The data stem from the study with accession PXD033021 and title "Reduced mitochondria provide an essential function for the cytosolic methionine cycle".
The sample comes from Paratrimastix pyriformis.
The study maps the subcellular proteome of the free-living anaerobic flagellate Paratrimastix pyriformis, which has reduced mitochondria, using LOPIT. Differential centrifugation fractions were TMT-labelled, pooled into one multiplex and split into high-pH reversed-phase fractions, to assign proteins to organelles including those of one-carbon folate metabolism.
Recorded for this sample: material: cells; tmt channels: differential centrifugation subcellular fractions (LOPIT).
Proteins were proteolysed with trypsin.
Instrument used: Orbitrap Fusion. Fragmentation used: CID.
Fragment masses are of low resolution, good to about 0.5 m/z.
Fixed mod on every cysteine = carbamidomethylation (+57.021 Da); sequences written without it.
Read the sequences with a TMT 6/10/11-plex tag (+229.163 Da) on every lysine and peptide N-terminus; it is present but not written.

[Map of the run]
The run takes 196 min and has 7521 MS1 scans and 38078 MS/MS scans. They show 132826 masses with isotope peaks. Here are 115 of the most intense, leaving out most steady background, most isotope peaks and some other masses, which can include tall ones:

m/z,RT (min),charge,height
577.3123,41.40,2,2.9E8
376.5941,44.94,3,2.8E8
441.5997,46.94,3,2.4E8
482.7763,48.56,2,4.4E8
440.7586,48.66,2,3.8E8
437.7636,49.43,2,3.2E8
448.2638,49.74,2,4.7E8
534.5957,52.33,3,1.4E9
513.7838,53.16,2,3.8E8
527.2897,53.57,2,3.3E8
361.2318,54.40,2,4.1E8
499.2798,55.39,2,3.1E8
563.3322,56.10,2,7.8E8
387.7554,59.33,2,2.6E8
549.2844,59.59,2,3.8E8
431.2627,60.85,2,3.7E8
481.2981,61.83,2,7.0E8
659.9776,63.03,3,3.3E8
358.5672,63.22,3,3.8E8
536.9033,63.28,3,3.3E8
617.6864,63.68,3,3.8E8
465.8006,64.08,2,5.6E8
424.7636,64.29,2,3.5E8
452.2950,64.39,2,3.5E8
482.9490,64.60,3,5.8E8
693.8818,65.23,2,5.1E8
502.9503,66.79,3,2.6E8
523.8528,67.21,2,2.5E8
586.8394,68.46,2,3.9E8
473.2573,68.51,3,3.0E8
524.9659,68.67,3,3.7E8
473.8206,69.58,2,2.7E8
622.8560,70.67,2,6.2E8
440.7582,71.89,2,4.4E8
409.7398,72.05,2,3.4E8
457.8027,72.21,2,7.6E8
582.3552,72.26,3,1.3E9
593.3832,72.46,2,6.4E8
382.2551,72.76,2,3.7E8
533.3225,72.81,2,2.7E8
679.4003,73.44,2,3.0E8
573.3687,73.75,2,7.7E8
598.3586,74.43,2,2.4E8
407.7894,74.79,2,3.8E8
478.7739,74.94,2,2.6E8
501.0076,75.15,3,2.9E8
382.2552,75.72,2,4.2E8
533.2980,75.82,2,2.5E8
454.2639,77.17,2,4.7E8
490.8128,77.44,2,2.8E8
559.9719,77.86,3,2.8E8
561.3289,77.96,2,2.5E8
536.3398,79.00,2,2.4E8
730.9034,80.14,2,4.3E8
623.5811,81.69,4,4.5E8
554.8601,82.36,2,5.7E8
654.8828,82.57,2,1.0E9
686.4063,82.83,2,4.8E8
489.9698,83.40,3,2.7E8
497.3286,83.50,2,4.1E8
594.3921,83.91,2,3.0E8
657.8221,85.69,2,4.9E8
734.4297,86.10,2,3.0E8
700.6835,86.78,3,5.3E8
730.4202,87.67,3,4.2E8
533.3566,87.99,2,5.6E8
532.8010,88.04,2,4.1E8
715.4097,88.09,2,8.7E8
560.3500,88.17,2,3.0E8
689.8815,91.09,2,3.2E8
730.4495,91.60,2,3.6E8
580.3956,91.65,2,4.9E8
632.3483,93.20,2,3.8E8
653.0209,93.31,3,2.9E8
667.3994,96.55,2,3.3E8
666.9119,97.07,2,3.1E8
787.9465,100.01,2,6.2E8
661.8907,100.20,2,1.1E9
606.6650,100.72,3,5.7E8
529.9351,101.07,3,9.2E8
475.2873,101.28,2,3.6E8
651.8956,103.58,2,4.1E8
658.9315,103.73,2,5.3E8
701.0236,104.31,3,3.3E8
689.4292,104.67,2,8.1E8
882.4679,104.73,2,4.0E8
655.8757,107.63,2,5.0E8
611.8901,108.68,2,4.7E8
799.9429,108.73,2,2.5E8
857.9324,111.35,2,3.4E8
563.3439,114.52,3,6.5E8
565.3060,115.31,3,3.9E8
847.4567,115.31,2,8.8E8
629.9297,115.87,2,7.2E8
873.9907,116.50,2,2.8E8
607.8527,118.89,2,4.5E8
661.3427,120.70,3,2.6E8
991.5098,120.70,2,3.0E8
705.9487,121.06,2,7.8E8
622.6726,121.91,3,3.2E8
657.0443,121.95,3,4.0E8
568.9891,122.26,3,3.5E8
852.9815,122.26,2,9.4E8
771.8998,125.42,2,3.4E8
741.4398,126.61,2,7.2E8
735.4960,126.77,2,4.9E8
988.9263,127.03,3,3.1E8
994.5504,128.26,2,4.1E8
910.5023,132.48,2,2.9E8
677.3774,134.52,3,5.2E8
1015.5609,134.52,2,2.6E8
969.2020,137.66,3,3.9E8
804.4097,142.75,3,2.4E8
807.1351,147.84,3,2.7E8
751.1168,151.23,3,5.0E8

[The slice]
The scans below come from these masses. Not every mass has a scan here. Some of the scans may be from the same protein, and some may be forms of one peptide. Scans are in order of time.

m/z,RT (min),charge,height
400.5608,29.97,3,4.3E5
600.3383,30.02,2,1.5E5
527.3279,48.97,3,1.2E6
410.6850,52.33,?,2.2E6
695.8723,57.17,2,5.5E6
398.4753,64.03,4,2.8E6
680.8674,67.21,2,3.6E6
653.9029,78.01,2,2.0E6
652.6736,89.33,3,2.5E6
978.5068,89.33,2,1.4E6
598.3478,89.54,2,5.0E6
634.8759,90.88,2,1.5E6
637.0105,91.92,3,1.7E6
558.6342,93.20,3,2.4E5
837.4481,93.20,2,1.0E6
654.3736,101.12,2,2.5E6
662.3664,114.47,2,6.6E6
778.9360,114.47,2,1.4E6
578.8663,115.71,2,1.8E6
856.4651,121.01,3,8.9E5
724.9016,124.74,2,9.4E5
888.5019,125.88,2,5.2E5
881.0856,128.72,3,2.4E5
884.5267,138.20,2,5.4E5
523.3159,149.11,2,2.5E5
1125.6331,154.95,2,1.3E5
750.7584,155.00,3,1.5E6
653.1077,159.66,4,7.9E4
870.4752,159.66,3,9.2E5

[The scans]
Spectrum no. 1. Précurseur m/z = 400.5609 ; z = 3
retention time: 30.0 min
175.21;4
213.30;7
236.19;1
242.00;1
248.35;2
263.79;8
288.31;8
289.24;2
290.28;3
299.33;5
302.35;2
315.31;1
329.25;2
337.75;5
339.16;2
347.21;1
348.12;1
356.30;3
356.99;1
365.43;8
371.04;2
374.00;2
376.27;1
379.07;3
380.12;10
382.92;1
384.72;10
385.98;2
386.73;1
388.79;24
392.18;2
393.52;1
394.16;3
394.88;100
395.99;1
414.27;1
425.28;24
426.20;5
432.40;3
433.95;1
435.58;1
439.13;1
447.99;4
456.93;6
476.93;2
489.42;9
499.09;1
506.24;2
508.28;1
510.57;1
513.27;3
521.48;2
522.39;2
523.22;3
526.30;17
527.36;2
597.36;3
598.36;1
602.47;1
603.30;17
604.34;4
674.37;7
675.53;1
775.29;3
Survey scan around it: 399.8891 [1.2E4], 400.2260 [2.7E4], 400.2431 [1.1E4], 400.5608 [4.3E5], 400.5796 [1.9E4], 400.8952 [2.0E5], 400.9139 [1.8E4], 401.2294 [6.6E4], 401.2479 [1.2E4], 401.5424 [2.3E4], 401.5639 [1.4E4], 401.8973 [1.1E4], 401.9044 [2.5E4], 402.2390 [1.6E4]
Annotation:
* 175.21 = y1
* 288.31 = y2
* 425.28 = y3
* 526.30 = y4
* 263.79 = y4++
* 597.36 = y5
* 299.33 = y5++
* 356.30 = y6++
* 384.72 = y7++
* 432.40 = b2
* 489.42 = b3
* 603.30 = b4
* 302.35 = b4++
* 674.37 = b5
* 337.75 = b5++
* 456.93 = b7++
* 513.27 = b8++
* 394.88 = precursor-H2O+++
* 527.36 = y4 iso1
* 598.36 = y5 iso1
* 604.34 = b4 iso1
* 675.53 = b5 iso1
Likeliest peptide: TTGNATHIR
Confidence: 99%
Alternative assignments: none close

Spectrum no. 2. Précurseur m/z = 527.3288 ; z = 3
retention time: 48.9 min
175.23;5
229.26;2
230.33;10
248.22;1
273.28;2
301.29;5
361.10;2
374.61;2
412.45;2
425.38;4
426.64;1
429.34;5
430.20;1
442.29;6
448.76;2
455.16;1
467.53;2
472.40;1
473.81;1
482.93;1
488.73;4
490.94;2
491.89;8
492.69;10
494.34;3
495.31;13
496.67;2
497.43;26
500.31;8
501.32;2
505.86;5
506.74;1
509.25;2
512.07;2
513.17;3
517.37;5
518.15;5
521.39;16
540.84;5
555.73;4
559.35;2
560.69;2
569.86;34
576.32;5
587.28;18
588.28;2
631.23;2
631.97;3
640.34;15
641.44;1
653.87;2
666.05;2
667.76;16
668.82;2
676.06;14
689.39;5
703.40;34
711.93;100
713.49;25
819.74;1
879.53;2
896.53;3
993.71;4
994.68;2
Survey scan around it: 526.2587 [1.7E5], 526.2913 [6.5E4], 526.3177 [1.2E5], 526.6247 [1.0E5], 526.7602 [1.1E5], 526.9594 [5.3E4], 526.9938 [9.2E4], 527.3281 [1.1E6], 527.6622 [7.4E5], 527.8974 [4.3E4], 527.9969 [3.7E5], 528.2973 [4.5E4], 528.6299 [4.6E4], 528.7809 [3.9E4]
Annotation:
* 175.23 = y1
* 442.29 = y4
* 896.53 = y6
* 448.76 = y6++
* 993.71 = y7
* 497.43 = y7++
* 540.84 = y8++
* 576.32 = y9++
* 640.34 = y10++
* 301.29 = b1
* 429.34 = b2
* 500.31 = b3
* 587.28 = b4
* 569.86 = b7++
* 667.76 = b9++
* 703.40 = b10++
* 425.38 = y4-NH3
* 273.28 = a1
* 521.39 = precursor-H2O+++
* 430.20 = b2 iso1
* 501.32 = b3 iso1
* 588.28 = b4 iso1
* 994.68 = y7 iso1
Likeliest peptide: AQASPPKPVAR
Confidence: 99%
Alternative assignments: none close

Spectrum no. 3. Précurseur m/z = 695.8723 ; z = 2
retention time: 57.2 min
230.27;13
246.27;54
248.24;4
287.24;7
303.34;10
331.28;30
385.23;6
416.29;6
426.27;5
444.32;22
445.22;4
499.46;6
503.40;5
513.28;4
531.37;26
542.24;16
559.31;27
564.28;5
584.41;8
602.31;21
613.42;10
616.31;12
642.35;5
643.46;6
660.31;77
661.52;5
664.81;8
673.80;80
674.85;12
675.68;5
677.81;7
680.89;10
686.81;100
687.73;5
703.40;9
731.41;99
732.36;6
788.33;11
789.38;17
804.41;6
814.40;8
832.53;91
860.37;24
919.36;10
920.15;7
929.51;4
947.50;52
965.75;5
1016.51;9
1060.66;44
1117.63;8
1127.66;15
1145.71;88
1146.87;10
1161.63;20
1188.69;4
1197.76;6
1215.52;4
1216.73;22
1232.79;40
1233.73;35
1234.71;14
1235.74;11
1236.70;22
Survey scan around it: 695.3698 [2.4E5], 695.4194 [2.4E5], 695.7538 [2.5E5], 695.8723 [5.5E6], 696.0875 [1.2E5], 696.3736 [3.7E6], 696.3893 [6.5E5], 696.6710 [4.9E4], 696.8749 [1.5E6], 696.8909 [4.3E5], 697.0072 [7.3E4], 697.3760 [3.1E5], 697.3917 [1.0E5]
Annotation:
* 246.27 = y2
* 559.31 = y5
* 660.31 = y6
* 789.38 = y7
* 860.37 = y8
* 947.50 = y9
* 1060.66 = y10
* 331.28 = b1
* 444.32 = b2
* 531.37 = b3
* 602.31 = b4
* 731.41 = b5
* 832.53 = b6
* 1016.51 = b8
* 1145.71 = b9
* 1216.73 = b10
* 542.24 = y5-NH3
* 642.35 = y6-H2O
* 643.46 = y6-NH3
* 426.27 = b2-H2O
* 513.28 = b3-H2O
* 584.41 = b4-H2O
* 814.40 = b6-H2O
* 1127.66 = b9-H2O
* 303.34 = a1
* 416.29 = a2
* 503.40 = a3
* 804.41 = a6
* 1117.63 = a9
* 1188.69 = a10
* 686.81 = precursor-H2O++
* 732.36 = b5 iso1
* 1146.87 = b9 iso1
Likeliest peptide: TLSAETPSEAR
Confidence: 99%
Alternative assignments: none close

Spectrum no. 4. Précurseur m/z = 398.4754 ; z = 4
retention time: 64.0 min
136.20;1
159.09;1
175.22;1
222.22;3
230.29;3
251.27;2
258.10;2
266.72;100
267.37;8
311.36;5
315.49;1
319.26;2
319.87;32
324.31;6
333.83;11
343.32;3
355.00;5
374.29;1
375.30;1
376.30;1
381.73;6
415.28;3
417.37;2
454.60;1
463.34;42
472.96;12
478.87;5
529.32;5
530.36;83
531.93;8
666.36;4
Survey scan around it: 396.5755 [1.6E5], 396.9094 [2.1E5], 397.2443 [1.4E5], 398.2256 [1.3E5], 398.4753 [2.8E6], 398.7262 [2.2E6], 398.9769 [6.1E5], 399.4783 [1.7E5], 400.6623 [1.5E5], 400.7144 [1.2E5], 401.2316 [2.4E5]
Annotation:
* 266.72 = y2++
* 324.31 = y3++
* 381.73 = y4++
* 463.34 = y5++
* 531.93 = y6++
* 355.00 = y6+++
* 343.32 = b1
* 529.32 = b2
* 666.36 = b3
* 333.83 = b3++
* 415.28 = b4++
* 472.96 = b5++
* 530.36 = b6++
Likeliest peptide: LWHYDDKR
Confidence: 99%
Alternative assignments: none close

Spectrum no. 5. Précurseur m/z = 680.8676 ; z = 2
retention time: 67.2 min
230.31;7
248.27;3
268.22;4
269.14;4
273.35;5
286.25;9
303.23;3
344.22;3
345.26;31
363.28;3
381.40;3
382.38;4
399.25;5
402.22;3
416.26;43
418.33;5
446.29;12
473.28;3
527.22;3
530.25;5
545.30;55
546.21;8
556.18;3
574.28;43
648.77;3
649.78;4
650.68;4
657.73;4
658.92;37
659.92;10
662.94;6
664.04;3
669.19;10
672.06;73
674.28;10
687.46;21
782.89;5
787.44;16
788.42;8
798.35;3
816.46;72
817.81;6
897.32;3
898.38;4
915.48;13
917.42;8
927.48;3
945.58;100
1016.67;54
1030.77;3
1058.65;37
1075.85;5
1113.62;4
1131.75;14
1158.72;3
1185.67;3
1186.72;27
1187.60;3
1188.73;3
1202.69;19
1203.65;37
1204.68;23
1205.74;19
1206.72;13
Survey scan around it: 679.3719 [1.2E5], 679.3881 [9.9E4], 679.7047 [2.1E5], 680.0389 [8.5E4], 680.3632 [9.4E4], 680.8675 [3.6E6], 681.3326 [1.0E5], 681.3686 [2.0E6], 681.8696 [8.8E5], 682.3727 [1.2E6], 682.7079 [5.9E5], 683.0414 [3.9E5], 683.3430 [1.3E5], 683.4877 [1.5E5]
Annotation:
* 303.23 = y2
* 416.26 = y3
* 545.30 = y4
* 273.35 = y4++
* 674.28 = y5
* 787.44 = y6
* 915.48 = y7
* 1016.67 = y8
* 345.26 = b1
* 446.29 = b2
* 574.28 = b3
* 687.46 = b4
* 816.46 = b5
* 945.58 = b6
* 1058.65 = b7
* 1186.72 = b8
* 286.25 = y2-NH3
* 399.25 = y3-NH3
* 927.48 = b6-H2O
* 418.33 = a2
* 917.42 = a6
* 1158.72 = a8
* 672.06 = precursor-H2O++
* 546.21 = y4 iso1
* 788.42 = y6 iso1
* 1187.60 = b8 iso1
Likeliest peptide: DTQIEELQR
Confidence: 99%
Alternative assignments: none close

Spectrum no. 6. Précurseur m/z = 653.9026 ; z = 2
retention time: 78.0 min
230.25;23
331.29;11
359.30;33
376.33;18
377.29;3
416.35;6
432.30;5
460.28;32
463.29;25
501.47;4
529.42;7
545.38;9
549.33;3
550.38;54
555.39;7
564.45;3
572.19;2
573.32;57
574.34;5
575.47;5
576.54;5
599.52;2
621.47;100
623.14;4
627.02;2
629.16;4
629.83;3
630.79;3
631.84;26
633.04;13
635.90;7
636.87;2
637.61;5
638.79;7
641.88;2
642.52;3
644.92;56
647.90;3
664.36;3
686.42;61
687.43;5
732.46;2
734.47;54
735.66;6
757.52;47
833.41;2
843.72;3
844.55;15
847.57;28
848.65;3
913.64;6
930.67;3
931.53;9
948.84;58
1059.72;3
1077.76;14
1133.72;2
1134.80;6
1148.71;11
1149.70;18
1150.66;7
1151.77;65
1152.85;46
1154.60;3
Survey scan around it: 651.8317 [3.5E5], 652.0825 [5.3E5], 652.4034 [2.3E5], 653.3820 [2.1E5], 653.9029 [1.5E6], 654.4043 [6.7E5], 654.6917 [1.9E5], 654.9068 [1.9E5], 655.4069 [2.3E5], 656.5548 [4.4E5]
Annotation:
* 376.33 = y1
* 463.29 = y2
* 550.38 = y3
* 621.47 = y4
* 734.47 = y5
* 847.57 = y6
* 948.84 = y7
* 359.30 = b1
* 460.28 = b2
* 573.32 = b3
* 686.42 = b4
* 757.52 = b5
* 844.55 = b6
* 931.53 = b7
* 930.67 = y7-H2O
* 555.39 = b3-H2O
* 913.64 = b7-H2O
* 331.29 = a1
* 432.30 = a2
* 545.38 = a3
* 644.92 = precursor-H2O++
* 377.29 = y1 iso1
* 574.34 = b3 iso1
* 687.43 = b4 iso1
* 735.66 = y5 iso1
* 848.65 = y6 iso1
Likeliest peptide: ETLLASSK
Confidence: 99%
Alternative assignments: none close

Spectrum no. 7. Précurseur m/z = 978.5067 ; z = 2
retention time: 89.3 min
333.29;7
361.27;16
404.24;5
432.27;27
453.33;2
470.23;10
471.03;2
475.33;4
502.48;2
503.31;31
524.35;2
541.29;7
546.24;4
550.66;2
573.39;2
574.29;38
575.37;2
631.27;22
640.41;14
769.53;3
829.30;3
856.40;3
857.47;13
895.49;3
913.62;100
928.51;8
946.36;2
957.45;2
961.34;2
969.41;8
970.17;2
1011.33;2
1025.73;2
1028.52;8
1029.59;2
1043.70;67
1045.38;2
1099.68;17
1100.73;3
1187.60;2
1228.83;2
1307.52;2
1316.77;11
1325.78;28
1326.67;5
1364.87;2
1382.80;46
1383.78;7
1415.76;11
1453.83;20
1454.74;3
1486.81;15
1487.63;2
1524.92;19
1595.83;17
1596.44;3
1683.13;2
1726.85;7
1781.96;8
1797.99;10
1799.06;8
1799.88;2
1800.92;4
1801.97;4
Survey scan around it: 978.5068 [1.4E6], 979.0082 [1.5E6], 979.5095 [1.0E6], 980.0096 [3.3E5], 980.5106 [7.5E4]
Annotation:
* 470.23 = y4
* 640.41 = y6
* 769.53 = y7
* 856.40 = y8
* 913.62 = y9
* 1028.52 = y10
* 1099.68 = y11
* 1228.83 = y12
* 1325.78 = y13
* 1382.80 = y14
* 1453.83 = y15
* 1524.92 = y16
* 1595.83 = y17
* 361.27 = b1
* 432.27 = b2
* 503.31 = b3
* 574.29 = b4
* 631.27 = b5
* 857.47 = b7
* 928.51 = b8
* 1043.70 = b9
* 1187.60 = b11
* 1316.77 = b12
* 1415.76 = b13
* 1486.81 = b14
* 1683.13 = b16
* 1781.96 = b17
* 453.33 = y4-NH3
* 895.49 = y9-H2O
* 1025.73 = b9-H2O
* 333.29 = a1
* 404.24 = a2
* 475.33 = a3
* 546.24 = a4
* 829.30 = a7
* 575.37 = b4 iso1
* 1029.59 = y10 iso1
* 1326.67 = y13 iso1
* 1383.78 = y14 iso1
* 1454.74 = y15 iso1
* 1487.63 = b14 iso1
Likeliest peptide: MAAAGPEADGSEVAPVVR
Confidence: 99%
Alternative assignments: none close

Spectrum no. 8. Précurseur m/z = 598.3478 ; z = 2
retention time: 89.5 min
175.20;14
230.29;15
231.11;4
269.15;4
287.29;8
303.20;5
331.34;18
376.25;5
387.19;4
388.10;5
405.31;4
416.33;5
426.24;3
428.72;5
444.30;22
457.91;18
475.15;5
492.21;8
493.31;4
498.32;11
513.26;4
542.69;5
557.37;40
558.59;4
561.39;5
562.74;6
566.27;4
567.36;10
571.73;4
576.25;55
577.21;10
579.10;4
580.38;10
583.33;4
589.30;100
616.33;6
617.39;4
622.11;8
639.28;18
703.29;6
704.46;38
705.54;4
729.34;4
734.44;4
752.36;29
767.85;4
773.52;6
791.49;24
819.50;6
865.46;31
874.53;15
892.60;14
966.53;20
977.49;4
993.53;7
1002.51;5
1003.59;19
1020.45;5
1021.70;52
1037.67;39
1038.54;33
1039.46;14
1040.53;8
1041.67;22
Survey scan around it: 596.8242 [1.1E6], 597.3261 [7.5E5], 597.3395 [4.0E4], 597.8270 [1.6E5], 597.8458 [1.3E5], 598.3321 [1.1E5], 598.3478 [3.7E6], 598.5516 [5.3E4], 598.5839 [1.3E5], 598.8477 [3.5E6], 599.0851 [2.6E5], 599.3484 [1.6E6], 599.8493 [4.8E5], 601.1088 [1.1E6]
Annotation:
* 175.20 = y1
* 405.31 = y3
* 492.21 = y4
* 639.28 = y5
* 752.36 = y6
* 865.46 = y7
* 331.34 = b1
* 444.30 = b2
* 557.37 = b3
* 704.46 = b4
* 791.49 = b5
* 892.60 = b6
* 1021.70 = b7
* 387.19 = y3-H2O
* 388.10 = y3-NH3
* 475.15 = y4-NH3
* 734.44 = y6-H2O
* 426.24 = b2-H2O
* 773.52 = b5-H2O
* 874.53 = b6-H2O
* 1003.59 = b7-H2O
* 303.20 = a1
* 416.33 = a2
* 589.30 = precursor-H2O++
* 705.54 = b4 iso1
Likeliest peptide: TILFSTER
Confidence: 99%
Alternative assignments: none close

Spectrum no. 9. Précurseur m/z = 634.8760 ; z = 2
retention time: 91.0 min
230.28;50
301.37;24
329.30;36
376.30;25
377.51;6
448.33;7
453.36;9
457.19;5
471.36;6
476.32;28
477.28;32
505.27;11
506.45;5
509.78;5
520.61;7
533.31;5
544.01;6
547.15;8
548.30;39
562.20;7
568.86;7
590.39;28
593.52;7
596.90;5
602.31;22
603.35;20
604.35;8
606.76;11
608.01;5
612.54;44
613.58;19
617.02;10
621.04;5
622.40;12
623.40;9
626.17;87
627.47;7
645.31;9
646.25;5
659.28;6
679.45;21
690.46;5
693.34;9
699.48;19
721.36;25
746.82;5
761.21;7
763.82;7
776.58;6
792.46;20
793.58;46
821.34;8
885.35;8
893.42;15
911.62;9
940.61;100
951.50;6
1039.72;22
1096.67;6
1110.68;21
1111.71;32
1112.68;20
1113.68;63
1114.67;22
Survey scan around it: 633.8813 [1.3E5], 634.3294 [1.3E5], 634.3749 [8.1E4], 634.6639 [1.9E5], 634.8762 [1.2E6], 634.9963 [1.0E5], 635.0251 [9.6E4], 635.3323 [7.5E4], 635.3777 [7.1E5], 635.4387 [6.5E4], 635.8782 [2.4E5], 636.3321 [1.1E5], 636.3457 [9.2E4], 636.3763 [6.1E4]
Annotation:
* 376.30 = y1
* 477.28 = y2
* 548.30 = y3
* 679.45 = y4
* 793.58 = y5
* 940.61 = y6
* 329.30 = b1
* 476.32 = b2
* 590.39 = b3
* 721.36 = b4
* 792.46 = b5
* 893.42 = b6
* 301.37 = a1
* 448.33 = a2
* 626.17 = precursor-H2O++
Likeliest peptide: VFNMATK
Confidence: 99%
Alternative assignments: none close

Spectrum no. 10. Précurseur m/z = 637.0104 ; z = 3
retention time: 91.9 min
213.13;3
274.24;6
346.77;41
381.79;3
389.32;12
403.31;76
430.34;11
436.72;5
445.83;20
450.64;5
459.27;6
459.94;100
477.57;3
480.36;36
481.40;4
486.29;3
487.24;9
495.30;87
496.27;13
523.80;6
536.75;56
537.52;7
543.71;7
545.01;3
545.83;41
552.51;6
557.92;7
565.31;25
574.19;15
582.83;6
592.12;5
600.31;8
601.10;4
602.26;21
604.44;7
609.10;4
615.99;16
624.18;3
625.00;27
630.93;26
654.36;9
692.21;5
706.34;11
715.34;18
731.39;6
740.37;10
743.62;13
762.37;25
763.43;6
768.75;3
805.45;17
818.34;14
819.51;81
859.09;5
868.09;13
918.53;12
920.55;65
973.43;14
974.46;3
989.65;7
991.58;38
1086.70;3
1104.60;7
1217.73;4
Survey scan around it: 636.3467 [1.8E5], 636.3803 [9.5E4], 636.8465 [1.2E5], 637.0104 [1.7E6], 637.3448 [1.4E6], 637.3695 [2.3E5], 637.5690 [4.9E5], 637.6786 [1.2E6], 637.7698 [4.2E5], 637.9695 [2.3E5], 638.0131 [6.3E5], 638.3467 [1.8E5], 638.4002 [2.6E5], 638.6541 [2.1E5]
Annotation:
* 274.24 = y2
* 430.34 = y4
* 602.26 = y6
* 762.37 = y7
* 381.79 = y7++
* 819.51 = y8
* 920.55 = y9
* 991.58 = y10
* 1104.60 = y11
* 1217.73 = y12
* 715.34 = y14++
* 480.36 = b2
* 346.77 = b4++
* 805.45 = b5
* 403.31 = b5++
* 918.53 = b6
* 459.94 = b6++
* 989.65 = b7
* 495.30 = b7++
* 545.83 = b8++
* 574.19 = b9++
* 654.36 = b10++
* 740.37 = b12++
* 818.34 = b14++
* 868.09 = b15++
* 487.24 = y10-H2O++
* 600.31 = y12-H2O++
* 565.31 = b9-H2O++
* 731.39 = b12-H2O++
* 859.09 = b15-H2O++
* 481.40 = b2 iso1
* 763.43 = y7 iso1
Likeliest peptide: LHPDLLATGCGDGVVR
Confidence: 99%
Alternative assignments: none close

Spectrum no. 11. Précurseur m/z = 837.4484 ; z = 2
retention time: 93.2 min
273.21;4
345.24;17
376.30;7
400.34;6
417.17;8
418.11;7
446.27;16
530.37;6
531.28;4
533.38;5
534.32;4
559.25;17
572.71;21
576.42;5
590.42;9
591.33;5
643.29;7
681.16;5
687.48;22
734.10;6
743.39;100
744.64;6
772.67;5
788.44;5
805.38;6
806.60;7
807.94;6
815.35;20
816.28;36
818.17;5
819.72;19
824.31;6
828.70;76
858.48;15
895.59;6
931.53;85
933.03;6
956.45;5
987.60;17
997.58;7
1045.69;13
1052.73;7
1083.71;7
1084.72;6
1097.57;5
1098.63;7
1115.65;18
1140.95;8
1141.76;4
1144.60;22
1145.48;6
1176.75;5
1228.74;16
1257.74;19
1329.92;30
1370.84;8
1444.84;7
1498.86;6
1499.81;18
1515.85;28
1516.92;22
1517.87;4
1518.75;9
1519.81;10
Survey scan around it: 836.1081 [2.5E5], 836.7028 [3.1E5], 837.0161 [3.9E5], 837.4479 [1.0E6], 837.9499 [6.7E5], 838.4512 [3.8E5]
Annotation:
* 417.17 = y3
* 530.37 = y4
* 743.39 = y6
* 858.48 = y7
* 987.60 = y8
* 1115.65 = y9
* 1228.74 = y10
* 1329.92 = y11
* 345.24 = b1
* 446.27 = b2
* 559.25 = b3
* 687.48 = b4
* 931.53 = b6
* 1045.69 = b7
* 1144.60 = b8
* 1257.74 = b9
* 1370.84 = b10
* 1499.81 = b11
* 400.34 = y3-NH3
* 1097.57 = y9-H2O
* 1098.63 = y9-NH3
* 788.44 = a5
* 828.70 = precursor-H2O++
* 1145.48 = b8 iso1
Likeliest peptide: DTLQEDNVILER
Confidence: 99%
Alternative assignments: none close

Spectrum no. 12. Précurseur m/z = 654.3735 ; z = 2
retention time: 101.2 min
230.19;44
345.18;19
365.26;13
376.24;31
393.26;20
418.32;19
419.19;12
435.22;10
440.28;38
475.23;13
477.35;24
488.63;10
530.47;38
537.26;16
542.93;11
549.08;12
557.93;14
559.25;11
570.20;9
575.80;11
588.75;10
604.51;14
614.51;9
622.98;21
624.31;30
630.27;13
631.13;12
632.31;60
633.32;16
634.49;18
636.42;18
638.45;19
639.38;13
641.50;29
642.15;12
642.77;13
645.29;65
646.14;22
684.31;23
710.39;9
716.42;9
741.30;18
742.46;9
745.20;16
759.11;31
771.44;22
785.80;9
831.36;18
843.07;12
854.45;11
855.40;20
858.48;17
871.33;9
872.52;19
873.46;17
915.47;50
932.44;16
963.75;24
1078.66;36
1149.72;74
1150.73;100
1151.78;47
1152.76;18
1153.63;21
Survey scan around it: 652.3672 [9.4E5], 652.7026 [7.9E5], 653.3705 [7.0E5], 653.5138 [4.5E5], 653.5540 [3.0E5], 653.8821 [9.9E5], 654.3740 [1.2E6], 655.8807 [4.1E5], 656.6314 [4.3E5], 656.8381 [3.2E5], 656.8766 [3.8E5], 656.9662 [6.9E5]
Annotation:
* 376.24 = y1
* 477.35 = y2
* 624.31 = y3
* 771.44 = y4
* 858.48 = y5
* 915.47 = y6
* 393.26 = b1
* 537.26 = b3
* 684.31 = b4
* 831.36 = b5
* 932.44 = b6
* 365.26 = a1
* 645.29 = precursor-H2O++
Likeliest peptide: YGSFFTK
Confidence: 99%
Alternative assignments: none close

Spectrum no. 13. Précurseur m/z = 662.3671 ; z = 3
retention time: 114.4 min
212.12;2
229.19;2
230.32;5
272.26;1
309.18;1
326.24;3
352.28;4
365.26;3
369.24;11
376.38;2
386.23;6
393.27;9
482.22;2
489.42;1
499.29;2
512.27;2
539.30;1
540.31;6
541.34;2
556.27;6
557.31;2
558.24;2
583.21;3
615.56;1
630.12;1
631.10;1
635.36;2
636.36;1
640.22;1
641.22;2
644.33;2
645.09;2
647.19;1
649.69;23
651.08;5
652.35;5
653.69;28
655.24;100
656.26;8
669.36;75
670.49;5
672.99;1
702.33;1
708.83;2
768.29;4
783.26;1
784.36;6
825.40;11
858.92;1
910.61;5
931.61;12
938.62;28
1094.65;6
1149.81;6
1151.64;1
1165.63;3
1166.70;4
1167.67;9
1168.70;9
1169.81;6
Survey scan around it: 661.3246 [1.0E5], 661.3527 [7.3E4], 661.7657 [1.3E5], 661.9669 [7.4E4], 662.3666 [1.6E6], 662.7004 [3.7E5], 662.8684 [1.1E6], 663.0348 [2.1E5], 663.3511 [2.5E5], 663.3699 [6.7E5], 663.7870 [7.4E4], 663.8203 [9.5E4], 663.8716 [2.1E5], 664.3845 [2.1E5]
Annotation: none
Likeliest peptide: no peptide assigned

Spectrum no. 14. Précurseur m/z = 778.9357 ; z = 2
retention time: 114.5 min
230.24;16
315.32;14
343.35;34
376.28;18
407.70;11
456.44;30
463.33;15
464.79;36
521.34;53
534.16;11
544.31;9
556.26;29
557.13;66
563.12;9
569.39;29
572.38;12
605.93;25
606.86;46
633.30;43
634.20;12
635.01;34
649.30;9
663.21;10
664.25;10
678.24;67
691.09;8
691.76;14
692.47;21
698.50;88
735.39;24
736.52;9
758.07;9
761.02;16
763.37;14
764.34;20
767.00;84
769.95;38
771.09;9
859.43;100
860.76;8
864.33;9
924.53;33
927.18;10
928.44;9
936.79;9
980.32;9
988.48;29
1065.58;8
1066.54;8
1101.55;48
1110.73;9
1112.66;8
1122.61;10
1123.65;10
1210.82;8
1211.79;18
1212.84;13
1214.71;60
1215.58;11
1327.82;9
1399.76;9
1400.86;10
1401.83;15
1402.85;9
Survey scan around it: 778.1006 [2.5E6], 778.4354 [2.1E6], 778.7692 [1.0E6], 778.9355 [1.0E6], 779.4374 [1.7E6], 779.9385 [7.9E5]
Annotation:
* 633.30 = y5
* 859.43 = y7
* 988.48 = y8
* 1101.55 = y9
* 1214.71 = y10
* 343.35 = b1
* 456.44 = b2
* 569.39 = b3
* 698.50 = b4
* 924.53 = b6
* 1110.73 = b7
* 315.32 = a1
* 769.95 = precursor-H2O++
* 634.20 = y5 iso1
* 1215.58 = y10 iso1
Likeliest peptide: IILEPEWSQGR
Confidence: 99%
Alternative assignments: none close

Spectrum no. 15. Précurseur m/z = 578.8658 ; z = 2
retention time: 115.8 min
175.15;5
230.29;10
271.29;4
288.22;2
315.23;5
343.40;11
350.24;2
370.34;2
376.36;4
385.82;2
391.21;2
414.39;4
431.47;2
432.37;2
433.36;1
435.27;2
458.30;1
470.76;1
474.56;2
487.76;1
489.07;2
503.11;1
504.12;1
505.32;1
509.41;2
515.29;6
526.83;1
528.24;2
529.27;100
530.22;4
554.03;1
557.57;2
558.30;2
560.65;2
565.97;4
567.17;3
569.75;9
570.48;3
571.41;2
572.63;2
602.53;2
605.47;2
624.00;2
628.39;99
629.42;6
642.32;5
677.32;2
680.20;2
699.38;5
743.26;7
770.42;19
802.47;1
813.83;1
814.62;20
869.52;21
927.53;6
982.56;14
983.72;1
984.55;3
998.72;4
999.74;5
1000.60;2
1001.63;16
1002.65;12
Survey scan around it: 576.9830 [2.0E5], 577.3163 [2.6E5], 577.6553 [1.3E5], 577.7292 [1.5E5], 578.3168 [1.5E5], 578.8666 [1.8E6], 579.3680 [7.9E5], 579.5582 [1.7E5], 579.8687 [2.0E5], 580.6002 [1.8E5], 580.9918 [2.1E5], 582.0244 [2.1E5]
Annotation:
* 175.15 = y1
* 515.29 = y5
* 628.39 = y6
* 743.26 = y7
* 814.62 = y8
* 343.40 = b1
* 414.39 = b2
* 529.27 = b3
* 642.32 = b4
* 699.38 = b5
* 770.42 = b6
* 869.52 = b7
* 982.56 = b8
* 315.23 = a1
* 569.75 = precursor-H2O++
* 530.22 = b3 iso1
* 629.42 = y6 iso1
* 983.72 = b8 iso1
Likeliest peptide: LADIGAVLR
Confidence: 99%
Alternative assignments: none close

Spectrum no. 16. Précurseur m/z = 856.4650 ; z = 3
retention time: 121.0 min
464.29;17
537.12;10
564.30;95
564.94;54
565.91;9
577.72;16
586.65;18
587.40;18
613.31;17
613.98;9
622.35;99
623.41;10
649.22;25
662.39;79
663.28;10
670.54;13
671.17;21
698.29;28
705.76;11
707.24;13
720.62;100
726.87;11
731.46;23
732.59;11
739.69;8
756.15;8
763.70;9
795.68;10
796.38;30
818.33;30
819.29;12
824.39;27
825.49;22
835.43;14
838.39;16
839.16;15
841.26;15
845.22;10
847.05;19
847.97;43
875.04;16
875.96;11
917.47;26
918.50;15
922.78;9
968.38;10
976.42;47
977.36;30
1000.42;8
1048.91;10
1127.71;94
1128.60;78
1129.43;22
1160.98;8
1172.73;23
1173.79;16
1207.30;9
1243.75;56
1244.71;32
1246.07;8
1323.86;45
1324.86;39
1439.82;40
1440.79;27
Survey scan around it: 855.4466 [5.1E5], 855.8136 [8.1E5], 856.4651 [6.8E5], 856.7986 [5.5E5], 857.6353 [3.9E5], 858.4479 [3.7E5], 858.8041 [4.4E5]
Annotation:
* 731.46 = y7
* 818.33 = y8
* 917.47 = y9
* 1127.71 = y11
* 564.30 = y11++
* 613.98 = y12++
* 1323.86 = y13
* 662.39 = y13++
* 698.29 = y14++
* 796.38 = y16++
* 649.22 = b5
* 976.42 = b8
* 1172.73 = b10
* 1243.75 = b11
* 671.17 = b12++
* 1439.82 = b13
* 720.62 = b13++
* 875.04 = b16++
* 732.59 = y7 iso1
* 819.29 = y8 iso1
* 918.50 = y9 iso1
* 977.36 = b8 iso1
* 1128.60 = y11 iso1
* 1173.79 = b10 iso1
* 1244.71 = b11 iso1
* 1324.86 = y13 iso1
* 1440.79 = b13 iso1
Likeliest peptide: SSASSPETPVAPVPIVSPSVAAMR with an M+1 precursor
Confidence: 90%
Alternative assignments: none close

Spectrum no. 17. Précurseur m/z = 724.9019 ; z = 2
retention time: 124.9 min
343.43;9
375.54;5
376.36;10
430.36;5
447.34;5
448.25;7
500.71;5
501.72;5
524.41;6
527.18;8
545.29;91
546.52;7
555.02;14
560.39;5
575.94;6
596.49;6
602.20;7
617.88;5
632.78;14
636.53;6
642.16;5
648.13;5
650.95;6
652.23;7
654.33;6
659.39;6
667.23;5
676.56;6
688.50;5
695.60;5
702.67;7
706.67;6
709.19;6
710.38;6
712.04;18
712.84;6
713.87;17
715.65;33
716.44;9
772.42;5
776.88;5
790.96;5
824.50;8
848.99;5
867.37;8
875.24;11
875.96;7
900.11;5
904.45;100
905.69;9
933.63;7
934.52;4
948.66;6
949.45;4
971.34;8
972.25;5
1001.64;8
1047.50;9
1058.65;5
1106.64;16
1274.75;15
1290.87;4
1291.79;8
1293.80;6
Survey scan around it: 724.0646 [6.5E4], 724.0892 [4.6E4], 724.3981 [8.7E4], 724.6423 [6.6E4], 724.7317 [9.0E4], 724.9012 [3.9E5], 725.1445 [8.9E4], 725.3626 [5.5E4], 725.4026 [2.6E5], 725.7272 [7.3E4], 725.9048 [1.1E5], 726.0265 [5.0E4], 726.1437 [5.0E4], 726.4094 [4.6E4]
Annotation:
* 904.45 = y8
* 1106.64 = y10
* 343.43 = b1
* 430.36 = b2
* 545.29 = b3
* 1058.65 = b8
* 1274.75 = b10
* 1001.64 = y9-H2O
* 527.18 = b3-H2O
Likeliest peptide: LSN[Deamidated]GLPFVTDR
Confidence: 99%
Alternative assignments: none close

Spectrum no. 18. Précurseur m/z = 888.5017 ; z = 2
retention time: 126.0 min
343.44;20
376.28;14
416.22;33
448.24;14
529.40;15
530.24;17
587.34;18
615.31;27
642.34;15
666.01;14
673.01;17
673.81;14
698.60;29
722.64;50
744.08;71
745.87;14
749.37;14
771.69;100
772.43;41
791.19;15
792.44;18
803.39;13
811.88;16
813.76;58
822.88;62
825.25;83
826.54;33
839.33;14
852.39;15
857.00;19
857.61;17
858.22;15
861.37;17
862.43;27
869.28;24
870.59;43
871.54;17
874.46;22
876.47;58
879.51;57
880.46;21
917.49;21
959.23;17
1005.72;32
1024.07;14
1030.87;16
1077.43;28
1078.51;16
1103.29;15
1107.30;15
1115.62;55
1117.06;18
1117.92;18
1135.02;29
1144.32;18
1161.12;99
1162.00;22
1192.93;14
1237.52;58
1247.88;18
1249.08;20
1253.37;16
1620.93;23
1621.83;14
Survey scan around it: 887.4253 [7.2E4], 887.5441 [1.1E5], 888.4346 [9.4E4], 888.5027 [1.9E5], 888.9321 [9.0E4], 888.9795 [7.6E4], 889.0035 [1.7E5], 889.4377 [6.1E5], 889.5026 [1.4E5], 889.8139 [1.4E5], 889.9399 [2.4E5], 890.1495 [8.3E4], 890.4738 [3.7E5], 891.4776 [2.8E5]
Annotation:
* 376.28 = y1
* 876.47 = y6
* 1005.72 = y7
* 1247.88 = y9
* 416.22 = b1
* 529.40 = b2
* 771.69 = b4
* 879.51 = precursor-H2O++
Likeliest peptide: WLLEESENLGK
Confidence: 99%
Alternative assignments: none close

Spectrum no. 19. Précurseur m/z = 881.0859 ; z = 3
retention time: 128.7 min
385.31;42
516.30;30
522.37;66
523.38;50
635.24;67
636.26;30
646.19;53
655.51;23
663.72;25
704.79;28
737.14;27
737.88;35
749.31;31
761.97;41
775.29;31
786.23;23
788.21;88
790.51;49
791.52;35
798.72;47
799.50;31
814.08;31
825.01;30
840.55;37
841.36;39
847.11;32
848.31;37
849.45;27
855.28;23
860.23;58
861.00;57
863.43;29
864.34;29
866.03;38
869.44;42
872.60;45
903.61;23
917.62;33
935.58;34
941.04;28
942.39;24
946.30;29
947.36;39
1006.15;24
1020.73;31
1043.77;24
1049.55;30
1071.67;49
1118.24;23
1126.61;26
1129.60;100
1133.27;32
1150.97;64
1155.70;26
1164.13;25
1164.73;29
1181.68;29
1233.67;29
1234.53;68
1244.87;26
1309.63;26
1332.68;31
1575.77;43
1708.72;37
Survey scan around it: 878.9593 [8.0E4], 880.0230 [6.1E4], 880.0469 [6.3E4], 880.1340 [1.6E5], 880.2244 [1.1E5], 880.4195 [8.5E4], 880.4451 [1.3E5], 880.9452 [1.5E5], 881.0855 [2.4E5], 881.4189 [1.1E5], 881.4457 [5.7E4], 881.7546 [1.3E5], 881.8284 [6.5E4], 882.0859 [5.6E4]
Annotation:
* 385.31 = y3
* 522.37 = y4
* 635.24 = y5
* 1049.55 = y8
* 1309.63 = y10
* 655.51 = y10++
* 704.79 = y11++
* 848.31 = y14++
* 941.04 = y16++
* 646.19 = b4
* 946.30 = b7
* 1118.24 = b9
* 1233.67 = b10
* 1332.68 = b11
* 947.36 = b15++
* 1234.53 = b20++
* 903.61 = y15-H2O++
* 636.26 = y5 iso1
Likeliest peptide: SEAEDGQDGDVEMDWLIHPLR
Confidence: 99%
Alternative assignments: none close

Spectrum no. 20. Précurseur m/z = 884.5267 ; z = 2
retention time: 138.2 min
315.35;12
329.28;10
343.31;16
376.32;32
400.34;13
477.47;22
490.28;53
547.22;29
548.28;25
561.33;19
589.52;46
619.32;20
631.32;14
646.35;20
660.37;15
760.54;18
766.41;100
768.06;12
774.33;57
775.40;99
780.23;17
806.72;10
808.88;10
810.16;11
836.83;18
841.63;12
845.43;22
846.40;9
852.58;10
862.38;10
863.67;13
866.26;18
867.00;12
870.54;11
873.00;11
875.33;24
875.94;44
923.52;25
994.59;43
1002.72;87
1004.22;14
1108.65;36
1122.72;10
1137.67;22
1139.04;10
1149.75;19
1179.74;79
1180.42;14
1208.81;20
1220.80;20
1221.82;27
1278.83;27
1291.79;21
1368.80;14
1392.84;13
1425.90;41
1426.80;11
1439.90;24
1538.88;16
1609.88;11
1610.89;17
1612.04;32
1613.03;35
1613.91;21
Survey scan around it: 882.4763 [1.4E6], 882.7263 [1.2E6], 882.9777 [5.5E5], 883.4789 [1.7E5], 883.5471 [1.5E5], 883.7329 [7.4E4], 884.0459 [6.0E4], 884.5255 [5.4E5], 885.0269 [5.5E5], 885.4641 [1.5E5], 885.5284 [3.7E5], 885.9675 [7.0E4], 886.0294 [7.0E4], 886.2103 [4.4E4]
Annotation:
* 376.32 = y1
* 631.32 = y4
* 760.54 = y5
* 923.52 = y6
* 994.59 = y7
* 1108.65 = y8
* 1221.82 = y9
* 1368.80 = y10
* 1439.90 = y11
* 329.28 = b1
* 400.34 = b2
* 547.22 = b3
* 660.37 = b4
* 774.33 = b5
* 845.43 = b6
* 1137.67 = b8
* 1208.81 = b9
* 1392.84 = b11
* 875.94 = precursor-H2O++
* 846.40 = b6 iso1
Likeliest peptide: VAFLNAYEALAK
Confidence: 99%
Alternative assignments: none close

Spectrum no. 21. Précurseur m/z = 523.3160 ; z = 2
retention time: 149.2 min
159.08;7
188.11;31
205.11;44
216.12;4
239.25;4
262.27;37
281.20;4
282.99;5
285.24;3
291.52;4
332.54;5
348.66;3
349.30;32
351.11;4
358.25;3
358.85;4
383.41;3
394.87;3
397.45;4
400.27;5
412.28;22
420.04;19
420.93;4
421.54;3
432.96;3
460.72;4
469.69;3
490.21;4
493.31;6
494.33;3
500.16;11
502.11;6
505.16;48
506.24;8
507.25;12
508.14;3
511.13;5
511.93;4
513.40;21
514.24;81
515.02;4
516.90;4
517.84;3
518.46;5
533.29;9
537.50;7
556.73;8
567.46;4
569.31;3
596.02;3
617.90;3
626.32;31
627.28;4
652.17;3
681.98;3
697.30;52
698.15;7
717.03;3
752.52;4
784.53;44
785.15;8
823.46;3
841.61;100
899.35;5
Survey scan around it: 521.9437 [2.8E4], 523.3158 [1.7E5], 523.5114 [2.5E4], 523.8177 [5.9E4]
Annotation:
* 205.11 = y1
* 262.27 = y2
* 349.30 = y3
* 420.04 = y4
* 533.29 = y5
* 400.27 = b2
* 513.40 = b3
* 626.32 = b4
* 697.30 = b5
* 784.53 = b6
* 841.61 = b7
* 823.46 = b7-H2O
* 514.24 = precursor-H2O++
* 159.08 = Imm-W
* 420.93 = y4 iso1
* 627.28 = b4 iso1
* 698.15 = b5 iso1
Likeliest peptide: VALLASGW
Confidence: 99%
Alternative assignments: none close

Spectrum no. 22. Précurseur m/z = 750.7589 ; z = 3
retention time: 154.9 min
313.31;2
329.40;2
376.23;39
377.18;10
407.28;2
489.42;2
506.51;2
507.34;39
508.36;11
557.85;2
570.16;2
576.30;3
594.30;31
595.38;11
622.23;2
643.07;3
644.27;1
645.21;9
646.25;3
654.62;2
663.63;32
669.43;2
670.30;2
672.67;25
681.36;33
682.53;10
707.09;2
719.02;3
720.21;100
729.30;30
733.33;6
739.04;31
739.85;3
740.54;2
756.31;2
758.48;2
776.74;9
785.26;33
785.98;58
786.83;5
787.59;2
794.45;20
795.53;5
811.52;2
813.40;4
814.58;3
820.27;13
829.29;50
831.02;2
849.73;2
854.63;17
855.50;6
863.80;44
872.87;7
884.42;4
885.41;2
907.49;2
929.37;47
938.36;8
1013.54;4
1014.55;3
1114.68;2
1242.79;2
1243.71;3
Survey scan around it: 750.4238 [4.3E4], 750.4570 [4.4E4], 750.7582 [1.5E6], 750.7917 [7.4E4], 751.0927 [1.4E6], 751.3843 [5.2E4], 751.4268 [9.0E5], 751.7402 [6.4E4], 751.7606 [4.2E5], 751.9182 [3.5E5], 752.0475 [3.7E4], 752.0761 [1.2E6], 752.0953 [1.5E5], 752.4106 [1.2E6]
Annotation:
* 376.23 = y1
* 507.34 = y2
* 594.30 = y3
* 681.36 = y4
* 794.45 = y5
* 907.49 = y6
* 813.40 = b5
* 884.42 = b6
* 1013.54 = b7
* 1114.68 = b8
* 1242.79 = b9
* 672.67 = b10++
* 729.30 = b11++
* 785.26 = b12++
* 829.29 = b13++
* 938.36 = b15++
* 576.30 = y3-H2O
* 739.04 = y12-H2O++
* 663.63 = b10-H2O++
* 776.74 = b12-H2O++
* 820.27 = b13-H2O++
* 377.18 = y1 iso1
* 508.36 = y2 iso1
* 595.38 = y3 iso1
* 682.53 = y4 iso1
* 885.41 = b6 iso1
* 1014.55 = b7 iso1
Likeliest peptide: VWQLGAETQTLLSSMK
Confidence: 99%
Alternative assignments: none close

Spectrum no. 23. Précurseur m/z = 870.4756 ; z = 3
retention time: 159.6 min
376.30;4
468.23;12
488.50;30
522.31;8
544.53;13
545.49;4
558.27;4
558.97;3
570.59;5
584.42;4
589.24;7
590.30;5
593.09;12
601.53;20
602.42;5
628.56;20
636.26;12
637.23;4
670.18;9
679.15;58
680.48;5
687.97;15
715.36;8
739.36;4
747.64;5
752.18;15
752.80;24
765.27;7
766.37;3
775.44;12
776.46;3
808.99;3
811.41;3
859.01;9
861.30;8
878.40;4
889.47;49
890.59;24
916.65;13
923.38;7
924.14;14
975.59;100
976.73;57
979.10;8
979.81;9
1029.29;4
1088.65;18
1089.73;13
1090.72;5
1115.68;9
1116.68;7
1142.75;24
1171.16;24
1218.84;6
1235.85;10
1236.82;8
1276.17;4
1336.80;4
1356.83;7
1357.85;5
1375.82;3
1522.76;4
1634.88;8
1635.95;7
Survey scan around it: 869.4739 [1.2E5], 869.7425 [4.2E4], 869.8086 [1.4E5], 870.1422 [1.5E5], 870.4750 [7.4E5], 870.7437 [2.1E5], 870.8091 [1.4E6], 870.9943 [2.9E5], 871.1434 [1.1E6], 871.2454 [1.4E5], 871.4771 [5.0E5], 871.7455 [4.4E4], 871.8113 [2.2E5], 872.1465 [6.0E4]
Annotation:
* 522.31 = y4
* 636.26 = y5
* 765.27 = y6
* 878.40 = y7
* 975.59 = y8
* 488.50 = y8++
* 1088.65 = y9
* 1235.85 = y10
* 1336.80 = y11
* 861.30 = y15++
* 775.44 = b4
* 889.47 = b5
* 1115.68 = b7
* 687.97 = b10++
* 1634.88 = b12
* 1356.83 = b10-H2O
* 679.15 = b10-H2O++
* 808.99 = b12-H2O++
* 637.23 = y5 iso1
* 766.37 = y6 iso1
* 776.46 = b4 iso1
* 890.59 = b5 iso1
* 976.73 = y8 iso1
* 1089.73 = y9 iso1
* 1116.68 = b7 iso1
* 1236.82 = y10 iso1
* 1357.85 = b10-H2O iso1
* 1635.95 = b12 iso1
Likeliest peptide: LFVWNPESATFLPLENPLHR
Confidence: 99%
Alternative assignments: none close

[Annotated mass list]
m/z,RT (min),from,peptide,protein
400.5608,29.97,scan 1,TTGNATHIR,Vegetative incompatibility protein HET-E-1 (A0ABQ8UKT9)
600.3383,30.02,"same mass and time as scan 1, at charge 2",TTGNATHIR,Vegetative incompatibility protein HET-E-1 (A0ABQ8UKT9)
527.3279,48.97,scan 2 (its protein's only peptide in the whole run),AQASPPKPVAR,Uncharacterized protein (A0ABQ8UPR7) (rests on one peptide)
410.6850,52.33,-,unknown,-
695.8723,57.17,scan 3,TLSAETPSEAR,Ion-transporting P-type ATPase (A0ABQ8UL26)
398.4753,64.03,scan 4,LWHYDDKR,Cilia- and flagella-associated protein 52 (A0ABQ8UDE3)
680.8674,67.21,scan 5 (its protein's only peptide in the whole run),DTQIEELQR,Lebercilin domain-containing protein (A0ABQ8UAK1) (rests on one peptide)
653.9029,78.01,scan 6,ETLLASSK,Structural maintenance of chromosomes protein (A0ABQ8UIM5)
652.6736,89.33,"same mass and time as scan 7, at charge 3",MAAAGPEADGSEVAPVVR,Ion-transporting P-type ATPase (A0ABQ8UL26)
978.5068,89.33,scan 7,MAAAGPEADGSEVAPVVR,Ion-transporting P-type ATPase (A0ABQ8UL26)
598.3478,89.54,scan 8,TILFSTER,Ion-transporting P-type ATPase (A0ABQ8UL26)
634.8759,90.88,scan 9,VFNMATK,Vegetative incompatibility protein HET-E-1 (A0ABQ8UKT9)
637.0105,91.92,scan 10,LHPDLLATGCGDGVVR,Vegetative incompatibility protein HET-E-1 (A0ABQ8UKT9)
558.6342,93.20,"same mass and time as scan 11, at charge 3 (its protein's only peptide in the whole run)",DTLQEDNVILER,Unconventional SNARE in the endoplasmic reticulum protein 1 (A0ABQ8ULX4) (rests on one peptide)
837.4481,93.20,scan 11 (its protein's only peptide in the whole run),DTLQEDNVILER,Unconventional SNARE in the endoplasmic reticulum protein 1 (A0ABQ8ULX4) (rests on one peptide)
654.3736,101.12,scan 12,YGSFFTK,Epidermal growth factor receptor substrate 15 (A0ABQ8U7U6)
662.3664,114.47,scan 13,unknown,-
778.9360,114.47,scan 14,IILEPEWSQGR,EF-hand domain-containing protein (A0ABQ8UKG3)
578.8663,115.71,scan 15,LADIGAVLR,Structural maintenance of chromosomes protein (A0ABQ8UIM5)
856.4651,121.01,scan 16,SSASSPETPVAPVPIVSPSVAAMR with an M+1 precursor,Epidermal growth factor receptor substrate 15 (A0ABQ8U7U6)
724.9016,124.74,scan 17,LSN[Deamidated]GLPFVTDR,Epidermal growth factor receptor substrate 15 (A0ABQ8U7U6)
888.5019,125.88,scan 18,WLLEESENLGK,Structural maintenance of chromosomes protein (A0ABQ8UIM5)
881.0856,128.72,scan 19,SEAEDGQDGDVEMDWLIHPLR,Ion-transporting P-type ATPase (A0ABQ8UL26)
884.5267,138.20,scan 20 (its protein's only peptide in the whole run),VAFLNAYEALAK,Conserved oligomeric Golgi complex subunit 6 (A0ABQ8UGU9) (rests on one peptide)
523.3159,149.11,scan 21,VALLASGW,Ion-transporting P-type ATPase (A0ABQ8UL26)
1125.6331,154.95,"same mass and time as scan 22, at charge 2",VWQLGAETQTLLSSMK,Cilia- and flagella-associated protein 52 (A0ABQ8UDE3)
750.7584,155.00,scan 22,VWQLGAETQTLLSSMK,Cilia- and flagella-associated protein 52 (A0ABQ8UDE3)
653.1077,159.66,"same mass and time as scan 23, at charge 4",LFVWNPESATFLPLENPLHR,Ion-transporting P-type ATPase (A0ABQ8UL26)
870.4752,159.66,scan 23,LFVWNPESATFLPLENPLHR,Ion-transporting P-type ATPase (A0ABQ8UL26)

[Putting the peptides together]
- Scans 1, 9 and 10: 3 peptides of Vegetative incompatibility protein HET-E-1 (PAPYR_5770, A0ABQ8UKT9). These scans cover residues 129-137 and 519-541 of its 721 residues.
- Scans 3, 7, 8, 19, 21 and 23: 6 peptides of Ion-transporting P-type ATPase (PAPYR_4941, A0ABQ8UL26). These scans cover residues 85-104, 411-418, 563-570, 664-674, 937-954 and 2604-2624 of its 3622 residues.
- Scans 4 and 22: 2 peptides of Cilia- and flagella-associated protein 52 (PAPYR_7297, A0ABQ8UDE3). These scans cover residues 533-548 and 660-667 of its 788 residues.
- Scans 6, 15 and 18: 3 peptides of Structural maintenance of chromosomes protein (PAPYR_5151, A0ABQ8UIM5). These scans cover residues 192-200, 1029-1036 and 1089-1099 of its 1541 residues.
- Scans 12, 16 and 17: 3 peptides of Epidermal growth factor receptor substrate 15 (PAPYR_9630, A0ABQ8U7U6). These scans cover residues 125-142 and 575-598 of its 1237 residues.